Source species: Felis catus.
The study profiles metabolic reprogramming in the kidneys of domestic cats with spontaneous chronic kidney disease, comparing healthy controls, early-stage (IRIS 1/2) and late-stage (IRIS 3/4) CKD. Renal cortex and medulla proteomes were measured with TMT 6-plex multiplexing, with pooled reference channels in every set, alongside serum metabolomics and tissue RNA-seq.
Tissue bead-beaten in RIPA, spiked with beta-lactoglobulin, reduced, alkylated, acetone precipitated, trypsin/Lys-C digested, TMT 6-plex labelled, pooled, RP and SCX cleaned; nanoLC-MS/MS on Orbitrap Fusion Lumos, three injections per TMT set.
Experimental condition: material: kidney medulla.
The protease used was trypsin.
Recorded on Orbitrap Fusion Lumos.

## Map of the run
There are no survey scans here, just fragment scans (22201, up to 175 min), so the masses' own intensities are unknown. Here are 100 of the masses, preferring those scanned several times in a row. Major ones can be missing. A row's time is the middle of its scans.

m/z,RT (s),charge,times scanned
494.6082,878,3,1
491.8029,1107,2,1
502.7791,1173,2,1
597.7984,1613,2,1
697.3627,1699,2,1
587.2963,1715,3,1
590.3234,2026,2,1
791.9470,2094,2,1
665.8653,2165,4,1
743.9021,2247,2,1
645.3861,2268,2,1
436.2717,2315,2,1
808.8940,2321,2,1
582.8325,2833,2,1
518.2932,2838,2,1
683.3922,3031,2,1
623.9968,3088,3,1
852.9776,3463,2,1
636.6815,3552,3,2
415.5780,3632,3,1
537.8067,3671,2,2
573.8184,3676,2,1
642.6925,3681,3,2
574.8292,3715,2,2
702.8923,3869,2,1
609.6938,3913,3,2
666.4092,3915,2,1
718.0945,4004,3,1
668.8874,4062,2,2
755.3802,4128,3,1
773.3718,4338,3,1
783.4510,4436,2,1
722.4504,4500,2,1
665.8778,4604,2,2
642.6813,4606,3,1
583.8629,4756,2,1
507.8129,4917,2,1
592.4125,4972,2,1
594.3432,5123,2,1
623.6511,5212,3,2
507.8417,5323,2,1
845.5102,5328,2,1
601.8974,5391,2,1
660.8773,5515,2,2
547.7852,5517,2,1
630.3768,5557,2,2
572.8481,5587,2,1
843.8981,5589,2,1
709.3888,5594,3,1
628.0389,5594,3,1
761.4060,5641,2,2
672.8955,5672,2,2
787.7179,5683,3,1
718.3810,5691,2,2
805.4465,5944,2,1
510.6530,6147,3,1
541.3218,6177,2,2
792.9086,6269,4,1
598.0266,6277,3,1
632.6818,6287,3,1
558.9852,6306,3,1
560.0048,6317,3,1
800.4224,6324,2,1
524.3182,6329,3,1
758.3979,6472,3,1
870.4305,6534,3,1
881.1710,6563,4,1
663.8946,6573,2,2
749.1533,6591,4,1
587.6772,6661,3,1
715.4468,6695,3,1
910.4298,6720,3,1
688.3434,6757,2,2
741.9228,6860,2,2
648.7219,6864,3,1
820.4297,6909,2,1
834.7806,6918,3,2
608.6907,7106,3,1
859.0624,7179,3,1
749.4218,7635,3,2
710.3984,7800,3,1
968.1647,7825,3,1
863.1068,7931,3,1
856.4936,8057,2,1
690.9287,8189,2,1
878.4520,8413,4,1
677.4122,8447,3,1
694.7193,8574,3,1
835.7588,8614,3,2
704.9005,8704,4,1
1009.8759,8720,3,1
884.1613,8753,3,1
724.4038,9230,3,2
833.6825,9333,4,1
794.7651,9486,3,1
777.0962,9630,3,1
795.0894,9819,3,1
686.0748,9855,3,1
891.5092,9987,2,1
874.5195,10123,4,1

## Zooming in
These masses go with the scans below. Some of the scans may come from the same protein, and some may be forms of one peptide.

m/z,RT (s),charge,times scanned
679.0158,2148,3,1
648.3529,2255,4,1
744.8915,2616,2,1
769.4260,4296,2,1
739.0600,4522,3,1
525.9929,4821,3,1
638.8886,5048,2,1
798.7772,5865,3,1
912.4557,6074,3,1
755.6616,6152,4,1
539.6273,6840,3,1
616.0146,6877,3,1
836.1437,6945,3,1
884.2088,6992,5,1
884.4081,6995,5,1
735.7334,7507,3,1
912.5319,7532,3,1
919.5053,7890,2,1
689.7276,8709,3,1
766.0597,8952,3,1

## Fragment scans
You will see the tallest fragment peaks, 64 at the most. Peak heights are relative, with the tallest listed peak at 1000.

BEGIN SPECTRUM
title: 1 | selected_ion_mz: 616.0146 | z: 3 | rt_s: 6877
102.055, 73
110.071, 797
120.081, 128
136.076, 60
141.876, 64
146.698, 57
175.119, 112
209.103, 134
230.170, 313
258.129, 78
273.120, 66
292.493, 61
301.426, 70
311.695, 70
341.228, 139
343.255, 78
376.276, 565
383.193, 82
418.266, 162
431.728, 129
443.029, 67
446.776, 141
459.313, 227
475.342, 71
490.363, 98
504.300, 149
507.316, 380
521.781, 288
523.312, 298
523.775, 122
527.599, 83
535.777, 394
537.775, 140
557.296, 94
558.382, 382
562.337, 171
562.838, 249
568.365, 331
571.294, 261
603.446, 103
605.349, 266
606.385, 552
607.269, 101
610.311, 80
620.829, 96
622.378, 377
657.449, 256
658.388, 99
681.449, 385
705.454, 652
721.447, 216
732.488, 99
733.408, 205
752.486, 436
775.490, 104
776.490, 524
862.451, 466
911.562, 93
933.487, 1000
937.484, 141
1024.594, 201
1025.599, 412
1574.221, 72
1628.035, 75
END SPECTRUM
Fragment annotation:
376.276 y1
507.316 y2
606.385 y3
705.454 y4
776.490 y5
605.349 b3
733.408 b4
862.451 b5
933.487 b6
535.777 b7++
571.294 b8++
620.829 b9++
209.103 AH internal
102.055 Imm-E
110.071 Imm-H
120.081 Imm-F
230.170 whole tag
Candidate: [TMT6plex]-DLFQEAHAVVMK[TMT6plex]
P(correct): 98%
Protein: glutathione transferase (A0ABI7ZEY2)

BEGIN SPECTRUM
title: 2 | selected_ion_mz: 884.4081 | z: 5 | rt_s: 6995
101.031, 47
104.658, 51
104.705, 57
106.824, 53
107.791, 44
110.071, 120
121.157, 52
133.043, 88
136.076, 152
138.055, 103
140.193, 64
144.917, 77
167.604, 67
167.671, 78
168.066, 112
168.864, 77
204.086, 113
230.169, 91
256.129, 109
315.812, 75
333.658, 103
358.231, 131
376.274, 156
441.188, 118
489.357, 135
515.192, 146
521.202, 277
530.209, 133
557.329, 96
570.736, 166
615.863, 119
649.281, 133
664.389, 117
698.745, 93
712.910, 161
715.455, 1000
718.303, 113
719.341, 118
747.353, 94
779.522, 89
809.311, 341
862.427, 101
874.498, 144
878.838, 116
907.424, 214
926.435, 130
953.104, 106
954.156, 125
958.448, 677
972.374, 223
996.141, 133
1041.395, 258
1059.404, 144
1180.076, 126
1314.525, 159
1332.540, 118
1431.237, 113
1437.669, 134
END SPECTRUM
Fragment annotation:
376.274 y1
489.357 y2
715.455 y4
358.231 y4++
1180.076 y18++
958.448 y23+++
996.141 y24+++
649.281 b4
809.311 b5
972.374 b6
1059.404 b7
1332.540 b10
1041.395 b7-H2O
1314.525 b10-H2O
515.192 PGC[Carbamidomethyl]AE internal
110.071 Imm-H
133.043 Imm-C(cam)
136.076 Imm-Y
230.169 whole tag
Candidate: [TMT6plex]-DSC[Carbamidomethyl]GC[Carbamidomethyl]YSVSSVLPGC[Carbamidomethyl]AEPWNRGENFSC[Carbamidomethyl]TASHPELK[TMT6plex] via the M+1 peak
P(correct): 85%
Next best: something unlisted (15%)
Protein: IgA constant region (A0A291NGR8)

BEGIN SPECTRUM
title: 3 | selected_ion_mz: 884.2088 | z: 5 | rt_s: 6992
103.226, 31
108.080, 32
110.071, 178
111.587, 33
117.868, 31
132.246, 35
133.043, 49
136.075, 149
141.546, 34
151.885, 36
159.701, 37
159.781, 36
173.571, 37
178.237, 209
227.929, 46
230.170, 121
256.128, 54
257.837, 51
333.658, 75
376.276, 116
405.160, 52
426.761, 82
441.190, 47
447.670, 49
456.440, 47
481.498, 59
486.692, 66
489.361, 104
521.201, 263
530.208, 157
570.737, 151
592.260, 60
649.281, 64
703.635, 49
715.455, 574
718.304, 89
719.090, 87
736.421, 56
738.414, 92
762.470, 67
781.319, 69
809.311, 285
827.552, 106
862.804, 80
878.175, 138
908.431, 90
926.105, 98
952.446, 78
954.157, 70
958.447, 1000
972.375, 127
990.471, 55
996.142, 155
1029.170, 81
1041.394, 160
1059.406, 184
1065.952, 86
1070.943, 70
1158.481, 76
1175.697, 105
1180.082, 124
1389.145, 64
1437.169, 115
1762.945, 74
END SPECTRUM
Fragment annotation:
376.276 y1
489.361 y2
715.455 y4
426.761 y5++
1180.082 y18++
926.105 y22+++
1437.169 y23++
958.447 y23+++
996.142 y24+++
1029.170 y25+++
592.260 b3
649.281 b4
809.311 b5
972.375 b6
1059.406 b7
1158.481 b8
1041.394 b7-H2O
781.319 a5
110.071 Imm-H
133.043 Imm-C(cam)
136.075 Imm-Y
230.170 whole tag
Candidate: [TMT6plex]-DSC[Carbamidomethyl]GC[Carbamidomethyl]YSVSSVLPGC[Carbamidomethyl]AEPWNRGENFSC[Carbamidomethyl]TASHPELK[TMT6plex]
P(correct): 90%
Protein: IgA constant region (A0A291NGR8)

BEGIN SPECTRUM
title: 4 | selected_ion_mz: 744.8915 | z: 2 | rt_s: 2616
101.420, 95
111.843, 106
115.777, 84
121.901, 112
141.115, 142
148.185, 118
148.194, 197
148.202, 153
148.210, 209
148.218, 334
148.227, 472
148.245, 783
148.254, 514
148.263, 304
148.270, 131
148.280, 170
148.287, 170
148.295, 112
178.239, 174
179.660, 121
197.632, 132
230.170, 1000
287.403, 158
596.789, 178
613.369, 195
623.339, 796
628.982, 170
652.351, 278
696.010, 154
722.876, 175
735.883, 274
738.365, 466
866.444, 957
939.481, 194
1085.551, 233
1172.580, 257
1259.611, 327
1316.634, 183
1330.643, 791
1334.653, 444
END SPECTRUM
Fragment annotation:
623.339 y3
738.365 y4
1085.551 y7
1172.580 y8
652.351 b4
866.444 b6
735.883 parent-H2O++
230.170 whole tag
Candidate: [TMT6plex]-SSFTVDC[Carbamidomethyl]SK[TMT6plex]
P(correct): 99%
Protein: Calponin-homology (CH) domain-containing protein (FLNA, A0ABI7VSR4)

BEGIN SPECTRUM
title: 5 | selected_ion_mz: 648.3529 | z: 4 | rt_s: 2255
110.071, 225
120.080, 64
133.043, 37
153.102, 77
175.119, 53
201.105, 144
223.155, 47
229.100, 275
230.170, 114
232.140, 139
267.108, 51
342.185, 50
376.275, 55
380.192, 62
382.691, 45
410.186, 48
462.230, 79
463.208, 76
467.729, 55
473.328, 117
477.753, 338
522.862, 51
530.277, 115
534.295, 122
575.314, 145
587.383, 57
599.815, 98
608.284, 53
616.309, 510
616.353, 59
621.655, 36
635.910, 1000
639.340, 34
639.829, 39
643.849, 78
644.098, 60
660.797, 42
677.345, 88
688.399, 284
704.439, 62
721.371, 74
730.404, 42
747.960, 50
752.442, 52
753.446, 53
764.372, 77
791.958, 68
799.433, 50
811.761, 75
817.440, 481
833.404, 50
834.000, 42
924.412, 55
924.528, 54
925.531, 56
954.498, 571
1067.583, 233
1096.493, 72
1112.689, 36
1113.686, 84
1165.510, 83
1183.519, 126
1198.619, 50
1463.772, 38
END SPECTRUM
Fragment annotation:
376.275 y1
473.328 y2
522.862 y5++
587.383 y6++
635.910 y7++
704.439 y8++
747.960 y9++
834.000 y11++
530.277 b3
677.345 b4
764.372 b5
924.412 b6
1096.493 b8
1183.519 b9
660.797 b10++
1165.510 b9-H2O
643.849 parent-H2O++++
644.098 parent-NH3++++
110.071 Imm-H
120.080 Imm-F
133.043 Imm-C(cam)
230.170 whole tag
Candidate: [TMT6plex]-GENFSC[Carbamidomethyl]TASHPELK[TMT6plex]TPK[TMT6plex]
P(correct): 99%
Protein: IgA constant region (A0A291NGR8)

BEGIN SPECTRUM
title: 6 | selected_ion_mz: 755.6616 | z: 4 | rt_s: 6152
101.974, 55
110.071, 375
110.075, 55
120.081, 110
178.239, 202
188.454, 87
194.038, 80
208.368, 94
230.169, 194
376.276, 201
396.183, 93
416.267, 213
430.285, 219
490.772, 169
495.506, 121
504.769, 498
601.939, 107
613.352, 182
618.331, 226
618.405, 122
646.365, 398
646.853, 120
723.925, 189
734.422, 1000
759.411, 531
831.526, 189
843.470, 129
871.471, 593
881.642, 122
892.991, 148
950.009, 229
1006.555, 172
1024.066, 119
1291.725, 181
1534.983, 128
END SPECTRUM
Fragment annotation:
376.276 y1
831.526 y5
416.267 y5++
1291.725 y9
646.365 y9++
759.411 y11++
892.991 y14++
950.009 y15++
1006.555 y16++
430.285 b2
871.471 b6
504.769 b7++
618.331 b9++
110.071 Imm-H
120.081 Imm-F
230.169 whole tag
Candidate: [TMT6plex]-VTPSQEHLNGPLPEPFTN[Deamidated]GEIRK[TMT6plex]
P(correct): 90%
Protein: Na(+)/H(+) exchange regulatory cofactor NHE-RF (SLC9A3R1, A0ABI8AF27)

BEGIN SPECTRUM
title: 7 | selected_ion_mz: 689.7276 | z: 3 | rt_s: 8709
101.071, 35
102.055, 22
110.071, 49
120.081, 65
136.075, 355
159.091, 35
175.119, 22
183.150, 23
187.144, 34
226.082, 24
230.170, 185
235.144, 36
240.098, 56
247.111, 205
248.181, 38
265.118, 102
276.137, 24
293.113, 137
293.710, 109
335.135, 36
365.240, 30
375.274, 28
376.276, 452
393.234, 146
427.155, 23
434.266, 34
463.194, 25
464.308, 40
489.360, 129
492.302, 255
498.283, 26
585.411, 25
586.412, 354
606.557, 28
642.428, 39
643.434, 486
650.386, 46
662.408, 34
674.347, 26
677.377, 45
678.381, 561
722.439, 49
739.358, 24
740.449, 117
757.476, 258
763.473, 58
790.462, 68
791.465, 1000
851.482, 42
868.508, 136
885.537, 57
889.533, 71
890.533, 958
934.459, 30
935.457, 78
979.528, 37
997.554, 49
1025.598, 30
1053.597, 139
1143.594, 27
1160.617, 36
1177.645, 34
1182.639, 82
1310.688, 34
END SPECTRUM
Fragment annotation:
376.276 y1
489.360 y2
586.412 y3
293.710 y3++
643.434 y4
757.476 y5
885.537 y6
1177.645 y8
393.234 b1
492.302 b2
678.381 b3
791.465 b4
890.533 b5
1053.597 b6
1182.639 b7
1310.688 b8
740.449 y5-NH3
868.508 y6-NH3
997.554 y7-NH3
1160.617 y8-NH3
365.240 a1
464.308 a2
650.386 a3
763.473 a4
1025.598 a6
265.118 YE-CO internal
293.113 YE internal
101.071 Imm-Q
102.055 Imm-E
136.075 Imm-Y
159.091 Imm-W
230.170 whole tag
Candidate: [TMT6plex]-YVWLVYEQNGPLK[TMT6plex]
P(correct): 99%
Protein: Phosphatidylethanolamine-binding protein 1 (PEBP1, A0ABI7Z938)

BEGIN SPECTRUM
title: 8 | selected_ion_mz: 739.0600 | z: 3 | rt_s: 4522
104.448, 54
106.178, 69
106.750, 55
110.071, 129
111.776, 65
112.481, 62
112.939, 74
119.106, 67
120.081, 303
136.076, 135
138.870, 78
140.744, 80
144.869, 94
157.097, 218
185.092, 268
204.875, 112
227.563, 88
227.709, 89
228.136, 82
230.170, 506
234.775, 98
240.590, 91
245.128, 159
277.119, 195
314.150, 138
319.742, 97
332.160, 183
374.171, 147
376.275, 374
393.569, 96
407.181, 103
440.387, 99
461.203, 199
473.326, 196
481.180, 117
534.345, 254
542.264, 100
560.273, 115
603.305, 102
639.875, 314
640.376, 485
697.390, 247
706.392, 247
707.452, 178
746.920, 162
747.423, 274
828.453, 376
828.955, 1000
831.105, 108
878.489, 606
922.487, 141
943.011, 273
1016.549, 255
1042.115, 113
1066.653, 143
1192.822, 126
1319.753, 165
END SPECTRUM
Fragment annotation:
376.275 y1
534.345 y3
706.392 y5
639.875 y8++
697.390 y9++
746.920 y10++
828.453 y11++
185.092 b2
332.160 b3
461.203 b4
560.273 b5
314.150 b3-H2O
542.264 b5-H2O
157.097 a2
374.171 PFE internal
120.081 Imm-F
136.076 Imm-Y
230.170 whole tag
640.376 y8++ isotope
747.423 y10++ isotope
Candidate: SPFEVYVDK[TMT6plex]SQGDASK[TMT6plex]
P(correct): 99%
Protein: Calponin-homology (CH) domain-containing protein (FLNA, A0ABI7VSR4)

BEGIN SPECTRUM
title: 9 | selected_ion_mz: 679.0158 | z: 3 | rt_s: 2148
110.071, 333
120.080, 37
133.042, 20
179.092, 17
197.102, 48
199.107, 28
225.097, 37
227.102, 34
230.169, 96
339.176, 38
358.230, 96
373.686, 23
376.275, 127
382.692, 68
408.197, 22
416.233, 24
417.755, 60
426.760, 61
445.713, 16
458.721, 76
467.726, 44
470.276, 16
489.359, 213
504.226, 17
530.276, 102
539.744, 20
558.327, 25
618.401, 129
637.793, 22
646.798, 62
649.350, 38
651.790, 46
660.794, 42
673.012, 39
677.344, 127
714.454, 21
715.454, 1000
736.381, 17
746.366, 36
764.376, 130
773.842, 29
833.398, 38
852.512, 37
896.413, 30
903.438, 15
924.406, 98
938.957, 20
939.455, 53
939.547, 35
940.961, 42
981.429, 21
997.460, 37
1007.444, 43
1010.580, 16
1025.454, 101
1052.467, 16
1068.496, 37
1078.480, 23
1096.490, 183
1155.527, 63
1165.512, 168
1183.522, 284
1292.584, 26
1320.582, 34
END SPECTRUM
Relative to scan 5, the neutral mass is about 555.36 Da lighter. The peaks in common include that scan's b3, b4, b5, b6, b8, b9, b10++ and y1. Moved by the same mass, divided by the ion's charge: that scan's y7++ to 358.230 (y4++ here), y8++ to 426.760 (y5++ here), y9++ to 470.276 (y6++ here).
Fragment annotation:
376.275 y1
489.359 y2
618.401 y3
715.454 y4
358.230 y4++
852.512 y5
426.760 y5++
939.547 y6
470.276 y6++
1010.580 y7
416.233 b2
530.276 b3
677.344 b4
764.376 b5
924.406 b6
1025.454 b7
1096.490 b8
1183.522 b9
1320.582 b10
660.794 b10++
773.842 b12++
417.755 y5-H2O++
746.366 b5-H2O
1007.444 b7-H2O
1078.480 b8-H2O
1165.512 b9-H2O
651.790 b10-H2O++
649.350 a4
736.381 a5
896.413 a6
997.460 a7
1068.496 a8
1155.527 a9
1292.584 a10
673.012 parent-H2O+++
197.102 SH-CO internal
199.107 PE-CO internal
225.097 SH internal
227.102 PE internal
110.071 Imm-H
120.080 Imm-F
133.042 Imm-C(cam)
230.169 whole tag
Candidate: [TMT6plex]-GENFSC[Carbamidomethyl]TASHPELK[TMT6plex]
P(correct): 99%
Protein: IgA constant region (A0A291NGR8)

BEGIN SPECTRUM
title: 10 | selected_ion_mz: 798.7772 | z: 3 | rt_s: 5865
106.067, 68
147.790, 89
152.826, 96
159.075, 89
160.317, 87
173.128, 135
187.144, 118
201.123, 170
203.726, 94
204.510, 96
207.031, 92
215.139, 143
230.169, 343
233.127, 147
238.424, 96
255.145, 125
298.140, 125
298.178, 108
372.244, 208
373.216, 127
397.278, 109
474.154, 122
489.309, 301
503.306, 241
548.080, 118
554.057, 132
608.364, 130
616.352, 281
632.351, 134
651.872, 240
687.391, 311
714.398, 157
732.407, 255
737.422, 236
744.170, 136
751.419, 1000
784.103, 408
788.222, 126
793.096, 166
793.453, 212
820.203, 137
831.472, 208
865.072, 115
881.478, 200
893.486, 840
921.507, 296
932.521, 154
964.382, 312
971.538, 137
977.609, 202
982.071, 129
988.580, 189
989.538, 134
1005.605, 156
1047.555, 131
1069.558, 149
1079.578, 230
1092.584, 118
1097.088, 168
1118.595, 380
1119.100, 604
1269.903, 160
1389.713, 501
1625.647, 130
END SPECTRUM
Fragment annotation:
373.216 y3
893.486 y7
1092.584 y9
1389.713 y12
1047.555 y19++
372.244 b2
1005.605 b8
503.306 b8++
616.352 b10++
651.872 b11++
687.391 b12++
751.419 b13++
881.478 b15++
255.145 y2-NH3
608.364 b4-NH3
988.580 b8-NH3
977.609 a8
793.096 parent-NH3+++
298.140 PEA internal
230.169 whole tag
Candidate: [TMT6plex]-AAPRPSPVPEAAQPYLFTPR
P(correct): 90%
Protein: Myosin heavy chain 14 (MYH14, A0ABI8A7B1)

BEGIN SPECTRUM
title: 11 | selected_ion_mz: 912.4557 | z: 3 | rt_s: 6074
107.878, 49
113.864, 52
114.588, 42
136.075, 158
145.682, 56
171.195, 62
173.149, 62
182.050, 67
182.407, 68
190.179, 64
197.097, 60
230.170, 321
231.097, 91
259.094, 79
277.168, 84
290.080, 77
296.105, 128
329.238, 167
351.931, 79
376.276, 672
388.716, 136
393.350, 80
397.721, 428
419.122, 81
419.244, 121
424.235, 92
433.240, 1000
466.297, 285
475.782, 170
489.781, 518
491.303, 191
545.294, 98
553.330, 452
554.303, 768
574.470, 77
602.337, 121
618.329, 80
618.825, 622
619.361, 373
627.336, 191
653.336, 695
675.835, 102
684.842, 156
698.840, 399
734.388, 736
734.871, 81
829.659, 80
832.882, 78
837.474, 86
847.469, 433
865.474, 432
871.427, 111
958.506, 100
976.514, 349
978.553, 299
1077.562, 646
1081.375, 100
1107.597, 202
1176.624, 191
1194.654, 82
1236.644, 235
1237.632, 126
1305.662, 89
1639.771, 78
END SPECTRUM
Fragment annotation:
376.276 y1
491.303 y2
619.361 y3
734.388 y4
847.469 y5
424.235 y5++
976.514 y6
1077.562 y7
1176.624 y8
329.238 b1
466.297 b2
553.330 b3
277.168 b3++
397.721 b6++
865.474 b7
433.240 b7++
978.553 b8
489.781 b8++
1107.597 b9
554.303 b9++
1236.644 b10
618.825 b10++
698.840 b11++
602.337 y3-NH3
958.506 y6-H2O
388.716 b6-H2O++
545.294 b9-H2O++
871.427 b14-H2O++
837.474 a7
231.097 TE internal
259.094 EE internal
290.080 EC[Carbamidomethyl] internal
419.122 EEC[Carbamidomethyl] internal
136.075 Imm-Y
230.170 whole tag
Candidate: [TMT6plex]-VHSPSGALEEC[Carbamidomethyl]YVTEIDQDK[TMT6plex]
P(correct): 99%
Protein: Calponin-homology (CH) domain-containing protein (FLNA, A0ABI7VSR4)

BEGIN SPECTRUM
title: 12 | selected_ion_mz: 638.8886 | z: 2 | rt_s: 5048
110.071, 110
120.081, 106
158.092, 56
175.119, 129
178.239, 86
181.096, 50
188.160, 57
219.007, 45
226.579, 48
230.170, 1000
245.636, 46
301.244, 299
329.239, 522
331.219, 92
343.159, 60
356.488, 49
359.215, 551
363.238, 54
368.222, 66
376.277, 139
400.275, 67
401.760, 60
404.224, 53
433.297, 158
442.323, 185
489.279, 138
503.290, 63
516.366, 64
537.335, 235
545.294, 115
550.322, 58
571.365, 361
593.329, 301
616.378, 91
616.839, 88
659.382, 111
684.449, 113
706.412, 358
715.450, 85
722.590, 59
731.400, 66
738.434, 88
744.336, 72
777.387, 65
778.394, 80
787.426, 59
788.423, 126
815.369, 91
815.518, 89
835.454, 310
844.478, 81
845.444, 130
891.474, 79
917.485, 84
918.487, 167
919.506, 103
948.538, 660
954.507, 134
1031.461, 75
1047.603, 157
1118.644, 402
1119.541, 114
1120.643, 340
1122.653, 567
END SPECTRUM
Fragment annotation:
376.277 y1
433.297 y2
593.329 y3
706.412 y4
835.454 y5
948.538 y6
329.239 b1
442.323 b2
571.365 b3
684.449 b4
844.478 b5
301.244 a1
230.170 whole tag
Candidate: [TMT6plex]-VLELC[Carbamidomethyl]GK[TMT6plex]
P(correct): 99%
Protein: ES1 protein homolog, mitochondrial (A0ABI7YWJ1)

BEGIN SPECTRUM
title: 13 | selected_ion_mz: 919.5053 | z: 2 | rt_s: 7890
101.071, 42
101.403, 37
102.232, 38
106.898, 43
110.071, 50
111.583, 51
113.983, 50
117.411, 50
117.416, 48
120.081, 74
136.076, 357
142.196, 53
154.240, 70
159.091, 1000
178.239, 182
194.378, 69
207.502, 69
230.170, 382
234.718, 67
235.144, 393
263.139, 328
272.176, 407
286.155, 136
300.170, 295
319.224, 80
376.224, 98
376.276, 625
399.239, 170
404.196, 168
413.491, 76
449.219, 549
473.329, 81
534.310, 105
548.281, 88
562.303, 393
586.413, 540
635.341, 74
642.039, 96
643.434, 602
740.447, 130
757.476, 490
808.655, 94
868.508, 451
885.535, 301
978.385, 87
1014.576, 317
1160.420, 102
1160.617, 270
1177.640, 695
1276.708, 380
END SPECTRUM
Relative to scan 7, this peptide measures about 229.16 Da lighter. The peaks in common include that scan's y1, y3, y4, y5, y6 and y8. Shifted by that mass: scan 7's b2 to 263.139, b3 to 449.219, b4 to 562.303.
Fragment annotation:
376.276 y1
586.413 y3
643.434 y4
757.476 y5
885.535 y6
1014.576 y7
1177.640 y8
1276.708 y9
263.139 b2
449.219 b3
562.303 b4
740.447 y5-NH3
868.508 y6-NH3
1160.617 y8-NH3
235.144 a2
534.310 a4
272.176 WL-CO internal
286.155 VW internal
300.170 WL internal
376.224 LVY internal
399.239 VWL internal
101.071 Imm-Q
136.076 Imm-Y
159.091 Imm-W
230.170 whole tag
Candidate: YVWLVYEQNGPLK[TMT6plex]
P(correct): 99%
Protein: Phosphatidylethanolamine-binding protein 1 (PEBP1, A0ABI7Z938)

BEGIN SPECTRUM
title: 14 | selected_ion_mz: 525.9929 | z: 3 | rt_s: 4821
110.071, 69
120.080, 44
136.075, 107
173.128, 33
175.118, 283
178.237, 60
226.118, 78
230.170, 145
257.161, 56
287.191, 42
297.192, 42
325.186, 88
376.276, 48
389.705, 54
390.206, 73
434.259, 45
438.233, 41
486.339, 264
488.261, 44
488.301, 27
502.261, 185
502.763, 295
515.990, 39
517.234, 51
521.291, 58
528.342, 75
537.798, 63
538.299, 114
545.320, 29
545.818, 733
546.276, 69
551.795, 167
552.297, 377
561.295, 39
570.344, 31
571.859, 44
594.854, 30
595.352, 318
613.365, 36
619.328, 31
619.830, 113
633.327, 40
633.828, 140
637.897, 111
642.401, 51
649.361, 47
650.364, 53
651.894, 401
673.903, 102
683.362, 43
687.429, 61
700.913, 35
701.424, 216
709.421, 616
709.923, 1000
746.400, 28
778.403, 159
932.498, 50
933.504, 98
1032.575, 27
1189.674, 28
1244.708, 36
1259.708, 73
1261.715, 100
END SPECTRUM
Fragment annotation:
175.118 y1
486.339 y4
528.342 y7++
571.859 y8++
287.191 b1
434.259 b2
521.291 b3
488.301 b5++
545.818 b6++
595.352 b7++
651.894 b8++
701.424 b9++
257.161 y2-NH3
570.344 PK[TMT6plex]D internal
120.080 Imm-F
230.170 whole tag
Candidate: [TMT6plex]-GFSPK[TMT6plex]DVLVR
P(correct): 99%
Protein: IgA constant region (A0A291NGR8)

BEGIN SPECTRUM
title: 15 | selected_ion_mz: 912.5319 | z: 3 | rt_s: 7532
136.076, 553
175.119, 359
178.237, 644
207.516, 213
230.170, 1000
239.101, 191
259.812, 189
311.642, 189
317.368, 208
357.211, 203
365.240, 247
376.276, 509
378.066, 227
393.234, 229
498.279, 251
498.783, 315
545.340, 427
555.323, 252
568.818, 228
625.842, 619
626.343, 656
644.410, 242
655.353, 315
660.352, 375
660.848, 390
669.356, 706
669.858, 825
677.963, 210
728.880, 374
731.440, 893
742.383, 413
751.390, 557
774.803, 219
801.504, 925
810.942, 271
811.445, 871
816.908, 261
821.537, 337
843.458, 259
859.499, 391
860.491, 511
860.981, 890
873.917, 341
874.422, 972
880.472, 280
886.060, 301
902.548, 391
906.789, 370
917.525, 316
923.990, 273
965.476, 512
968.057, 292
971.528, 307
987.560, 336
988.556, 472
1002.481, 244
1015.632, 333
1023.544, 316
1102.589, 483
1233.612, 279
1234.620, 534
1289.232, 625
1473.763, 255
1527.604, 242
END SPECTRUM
Fragment annotation:
376.276 y1
801.504 y5
902.548 y6
1015.632 y7
821.537 y11++
886.060 y12++
393.234 b1
751.390 b5
965.476 b7
811.445 b11++
860.981 b12++
917.525 b13++
968.057 b14++
365.240 a1
136.076 Imm-Y
230.170 whole tag
Candidate: [TMT6plex]-YTGAEVDELGK[TMT6plex]VLTPTQVK[TMT6plex]
P(correct): 99%
Protein: Phosphatidylethanolamine-binding protein 1 (PEBP1, A0ABI7Z938)

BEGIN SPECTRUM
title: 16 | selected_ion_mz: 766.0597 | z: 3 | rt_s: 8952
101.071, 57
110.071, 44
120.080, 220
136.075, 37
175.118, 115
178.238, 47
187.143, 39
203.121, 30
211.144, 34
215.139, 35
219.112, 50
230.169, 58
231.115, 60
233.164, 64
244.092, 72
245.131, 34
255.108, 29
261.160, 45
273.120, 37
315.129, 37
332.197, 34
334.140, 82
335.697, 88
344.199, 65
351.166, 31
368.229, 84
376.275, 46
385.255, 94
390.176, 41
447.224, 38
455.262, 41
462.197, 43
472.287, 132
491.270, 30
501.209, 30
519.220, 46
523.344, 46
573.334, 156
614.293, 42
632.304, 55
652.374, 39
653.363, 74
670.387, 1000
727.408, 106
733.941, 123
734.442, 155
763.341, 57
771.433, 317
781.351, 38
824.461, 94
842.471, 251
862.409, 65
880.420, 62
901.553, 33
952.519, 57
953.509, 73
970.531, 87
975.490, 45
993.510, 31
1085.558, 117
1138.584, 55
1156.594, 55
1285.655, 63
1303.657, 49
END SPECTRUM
Fragment annotation:
175.118 y1
385.255 y3
472.287 y4
573.334 y5
670.387 y6
335.697 y6++
771.433 y7
842.471 y8
970.531 y9
1085.558 y10
1156.594 y11
1303.657 y12
273.120 b4
781.351 b8
880.420 b9
993.510 b10
368.229 y3-NH3
455.262 y4-NH3
652.374 y6-H2O
653.363 y6-NH3
824.461 y8-H2O
952.519 y9-H2O
953.509 y9-NH3
1138.584 y11-H2O
1285.655 y12-H2O
255.108 b4-H2O
519.220 b6-H2O
632.304 b7-H2O
763.341 b8-H2O
862.409 b9-H2O
975.490 b10-H2O
101.071 a2
187.143 TI-CO internal
203.121 MV-CO internal
211.144 PI internal
215.139 TI internal
219.112 FA internal
231.115 MV internal
233.164 LF-CO internal
244.092 DQ internal
245.131 IM internal
261.160 LF internal
315.129 ADQ internal
332.197 LFA internal
334.140 FAD internal
344.199 IMV internal
447.224 LFAD internal
462.197 FADQ internal
491.270 MVLF internal
120.080 Imm-F
136.075 Imm-Y
Candidate: GAGSYTIMVLFADQATPTSPIR
P(correct): 99%
Protein: Calponin-homology (CH) domain-containing protein (FLNA, A0ABI7VSR4)

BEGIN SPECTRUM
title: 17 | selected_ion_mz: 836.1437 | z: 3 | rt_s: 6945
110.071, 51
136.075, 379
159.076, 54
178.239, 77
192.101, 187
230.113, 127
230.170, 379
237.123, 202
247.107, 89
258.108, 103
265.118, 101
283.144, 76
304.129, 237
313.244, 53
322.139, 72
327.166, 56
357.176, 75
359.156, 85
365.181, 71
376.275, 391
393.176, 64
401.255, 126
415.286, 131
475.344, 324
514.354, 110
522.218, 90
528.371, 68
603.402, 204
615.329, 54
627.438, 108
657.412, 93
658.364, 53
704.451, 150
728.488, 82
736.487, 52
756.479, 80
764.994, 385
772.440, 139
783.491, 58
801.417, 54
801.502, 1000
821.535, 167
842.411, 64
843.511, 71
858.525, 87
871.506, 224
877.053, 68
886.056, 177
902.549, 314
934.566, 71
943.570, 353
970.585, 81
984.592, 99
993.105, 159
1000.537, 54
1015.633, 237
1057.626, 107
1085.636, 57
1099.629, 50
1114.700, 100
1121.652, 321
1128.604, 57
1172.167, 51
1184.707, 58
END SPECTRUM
Relative to scan 15, the neutral mass is about 229.16 Da lighter. The peaks in common include scan 15's y1, y5, y6, y7, y11++ and y12++. Moved by the same mass: scan 15's b5 to 522.218.
Fragment annotation:
376.275 y1
475.344 y2
603.402 y3
704.451 y4
801.502 y5
401.255 y5++
902.549 y6
1015.633 y7
1114.700 y8
736.487 y9++
764.994 y10++
821.535 y11++
886.056 y12++
943.570 y13++
993.105 y14++
1057.626 y15++
1121.652 y17++
265.118 b2
322.139 b3
393.176 b4
522.218 b5
783.491 y5-H2O
756.479 y10-NH3++
877.053 y12-H2O++
934.566 y13-H2O++
984.592 y14-NH3++
247.107 b2-H2O
304.129 b3-H2O
237.123 a2
365.181 a4
159.076 TG internal
230.113 TQ internal
258.108 GAE internal
327.166 PTQ internal
357.176 GAEV internal
359.156 TGAE internal
415.286 GK[TMT6plex] internal
514.354 GK[TMT6plex]V internal
528.371 LGK[TMT6plex] internal
627.438 LGK[TMT6plex]V internal
657.412 ELGK[TMT6plex] internal
136.075 Imm-Y
230.170 whole tag
Candidate: YTGAEVDELGK[TMT6plex]VLTPTQVK[TMT6plex]
P(correct): 99%
Protein: Phosphatidylethanolamine-binding protein 1 (PEBP1, A0ABI7Z938)

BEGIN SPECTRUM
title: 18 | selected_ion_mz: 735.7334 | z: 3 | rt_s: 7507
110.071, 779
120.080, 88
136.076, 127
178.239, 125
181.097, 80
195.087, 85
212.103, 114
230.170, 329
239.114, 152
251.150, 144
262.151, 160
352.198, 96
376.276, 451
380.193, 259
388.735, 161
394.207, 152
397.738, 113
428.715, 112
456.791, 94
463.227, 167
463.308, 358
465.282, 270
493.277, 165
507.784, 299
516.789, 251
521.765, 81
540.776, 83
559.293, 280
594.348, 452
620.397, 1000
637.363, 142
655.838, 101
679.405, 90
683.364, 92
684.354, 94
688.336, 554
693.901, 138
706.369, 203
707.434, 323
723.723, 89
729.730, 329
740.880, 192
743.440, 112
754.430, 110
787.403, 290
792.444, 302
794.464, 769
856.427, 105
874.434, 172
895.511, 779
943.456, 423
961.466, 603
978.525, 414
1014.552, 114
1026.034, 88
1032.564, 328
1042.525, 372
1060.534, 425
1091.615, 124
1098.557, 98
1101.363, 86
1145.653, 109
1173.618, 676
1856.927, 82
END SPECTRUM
Fragment annotation:
376.276 y1
463.308 y2
594.348 y3
707.434 y4
794.464 y5
397.738 y5++
895.511 y6
1032.564 y7
516.789 y7++
1145.653 y8
559.293 b3
688.336 b4
787.403 b5
874.434 b6
961.466 b7
1060.534 b8
1173.618 b9
655.838 b10++
706.369 b11++
388.735 y5-H2O++
1014.552 y7-H2O
507.784 y7-H2O++
856.427 b6-H2O
943.456 b7-H2O
1042.525 b8-H2O
740.880 b12-H2O++
729.730 parent-H2O+++
239.114 HT internal
251.150 LH internal
352.198 LHT internal
110.071 Imm-H
230.170 whole tag
Candidate: [TMT6plex]-DVDEVSSVLHTSIMSK[TMT6plex]
P(correct): 99%
Protein: T-complex protein 1 subunit theta (CCT8, A0ABI7Y1X6)

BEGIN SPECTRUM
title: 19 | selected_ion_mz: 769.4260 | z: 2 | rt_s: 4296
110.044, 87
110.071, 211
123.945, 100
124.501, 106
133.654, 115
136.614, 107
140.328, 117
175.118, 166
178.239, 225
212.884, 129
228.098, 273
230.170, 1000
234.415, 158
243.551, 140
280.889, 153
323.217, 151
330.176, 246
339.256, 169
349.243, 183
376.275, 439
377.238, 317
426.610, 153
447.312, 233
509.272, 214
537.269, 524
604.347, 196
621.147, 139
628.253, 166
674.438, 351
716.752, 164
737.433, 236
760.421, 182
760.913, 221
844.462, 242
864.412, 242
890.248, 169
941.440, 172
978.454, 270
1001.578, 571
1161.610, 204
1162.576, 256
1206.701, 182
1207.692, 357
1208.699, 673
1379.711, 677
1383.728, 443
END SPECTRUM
Fragment annotation:
376.275 y1
447.312 y2
674.438 y4
1001.578 y7
1161.610 y8
377.238 b1
537.269 b2
864.412 b5
978.454 b6
1162.576 b8
349.243 a1
509.272 a2
760.421 parent-H2O++
760.913 parent-NH3++
230.170 whole tag
Candidate: [TMT6plex]-FC[Carbamidomethyl]PTENIAK[TMT6plex]
P(correct): 99%
Protein: Alpha-MPP (PMPCA, A0ABI8A4T2)

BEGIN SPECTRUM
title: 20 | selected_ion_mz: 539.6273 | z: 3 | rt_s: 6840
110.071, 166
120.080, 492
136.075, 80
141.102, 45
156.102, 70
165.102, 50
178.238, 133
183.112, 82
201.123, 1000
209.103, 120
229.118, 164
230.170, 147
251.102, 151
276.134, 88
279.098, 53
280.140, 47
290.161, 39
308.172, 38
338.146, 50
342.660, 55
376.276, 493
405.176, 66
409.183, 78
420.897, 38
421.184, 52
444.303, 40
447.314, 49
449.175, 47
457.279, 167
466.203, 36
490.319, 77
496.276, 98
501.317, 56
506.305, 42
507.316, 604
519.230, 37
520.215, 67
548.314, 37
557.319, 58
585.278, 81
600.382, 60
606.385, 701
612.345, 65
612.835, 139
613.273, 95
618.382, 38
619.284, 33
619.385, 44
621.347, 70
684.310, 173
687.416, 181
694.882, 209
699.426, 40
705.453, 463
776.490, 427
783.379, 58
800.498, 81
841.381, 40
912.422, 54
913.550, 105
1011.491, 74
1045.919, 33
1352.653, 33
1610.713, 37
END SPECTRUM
Compared with scan 1, the neutral mass is about 229.16 Da lighter. The peaks in common include that scan's y1, y2, y3, y4 and y5.
Fragment annotation:
376.276 y1
507.316 y2
606.385 y3
705.453 y4
776.490 y5
913.550 y6
457.279 y6++
557.319 y8++
621.347 y9++
694.882 y10++
229.118 b2
841.381 b7
912.422 b8
1011.491 b9
548.314 y8-H2O++
612.345 y9-H2O++
612.835 y9-NH3++
201.123 a2
209.103 AH internal
276.134 FQ internal
280.140 AHA internal
308.172 HAV internal
338.146 EAH internal
405.176 FQE internal
409.183 EAHA internal
466.203 QEAH internal
110.071 Imm-H
120.080 Imm-F
230.170 whole tag
Candidate: DLFQEAHAVVMK[TMT6plex]
P(correct): 99%
Protein: glutathione transferase (A0ABI7ZEY2)

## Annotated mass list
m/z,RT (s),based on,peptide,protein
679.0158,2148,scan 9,[TMT6plex]-GENFSC[Carbamidomethyl]TASHPELK[TMT6plex],IgA constant region (A0A291NGR8)
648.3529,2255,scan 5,[TMT6plex]-GENFSC[Carbamidomethyl]TASHPELK[TMT6plex]TPK[TMT6plex],IgA constant region (A0A291NGR8)
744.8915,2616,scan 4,[TMT6plex]-SSFTVDC[Carbamidomethyl]SK[TMT6plex],FLNA
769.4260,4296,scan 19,[TMT6plex]-FC[Carbamidomethyl]PTENIAK[TMT6plex],PMPCA
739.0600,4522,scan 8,SPFEVYVDK[TMT6plex]SQGDASK[TMT6plex],FLNA
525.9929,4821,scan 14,[TMT6plex]-GFSPK[TMT6plex]DVLVR,IgA constant region (A0A291NGR8)
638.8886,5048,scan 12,[TMT6plex]-VLELC[Carbamidomethyl]GK[TMT6plex],"ES1 protein homolog, mitochondrial (A0ABI7YWJ1)"
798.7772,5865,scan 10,[TMT6plex]-AAPRPSPVPEAAQPYLFTPR,MYH14
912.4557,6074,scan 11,[TMT6plex]-VHSPSGALEEC[Carbamidomethyl]YVTEIDQDK[TMT6plex],FLNA
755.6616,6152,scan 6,[TMT6plex]-VTPSQEHLNGPLPEPFTN[Deamidated]GEIRK[TMT6plex],SLC9A3R1
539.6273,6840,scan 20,DLFQEAHAVVMK[TMT6plex],glutathione transferase (A0ABI7ZEY2)
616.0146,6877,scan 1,[TMT6plex]-DLFQEAHAVVMK[TMT6plex],glutathione transferase (A0ABI7ZEY2)
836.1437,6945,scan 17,YTGAEVDELGK[TMT6plex]VLTPTQVK[TMT6plex],PEBP1
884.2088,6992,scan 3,[TMT6plex]-DSC[Carbamidomethyl]GC[Carbamidomethyl]YSVSSVLPGC[Carbamidomethyl]AEPWNRGENFSC[Carbamidomethyl]TASHPELK[TMT6plex],IgA constant region (A0A291NGR8)
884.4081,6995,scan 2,[TMT6plex]-DSC[Carbamidomethyl]GC[Carbamidomethyl]YSVSSVLPGC[Carbamidomethyl]AEPWNRGENFSC[Carbamidomethyl]TASHPELK[TMT6plex] via the M+1 peak,IgA constant region (A0A291NGR8)
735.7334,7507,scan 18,[TMT6plex]-DVDEVSSVLHTSIMSK[TMT6plex],CCT8
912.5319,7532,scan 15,[TMT6plex]-YTGAEVDELGK[TMT6plex]VLTPTQVK[TMT6plex],PEBP1
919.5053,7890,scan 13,YVWLVYEQNGPLK[TMT6plex],PEBP1
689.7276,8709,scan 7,[TMT6plex]-YVWLVYEQNGPLK[TMT6plex],PEBP1
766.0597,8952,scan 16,GAGSYTIMVLFADQATPTSPIR,FLNA

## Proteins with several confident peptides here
- Scans 2, 3, 5, 9 and 14: 4 peptides of IgA constant region (A0A291NGR8). These scans cover residues 209-246 and 286-295 of its 385 residues.
- Scans 4, 8, 11 and 16: 4 peptides of Calponin-homology (CH) domain-containing protein (FLNA, A0ABI7VSR4). These scans cover residues 368-383, 842-863, 2368-2387 and 2576-2584 of its 2647 residues.
- Scans 7, 13, 15 and 17: 2 peptides of Phosphatidylethanolamine-binding protein 1 (PEBP1, A0ABI7Z938). These scans cover residues 72-90 and 163-175 of its 230 residues.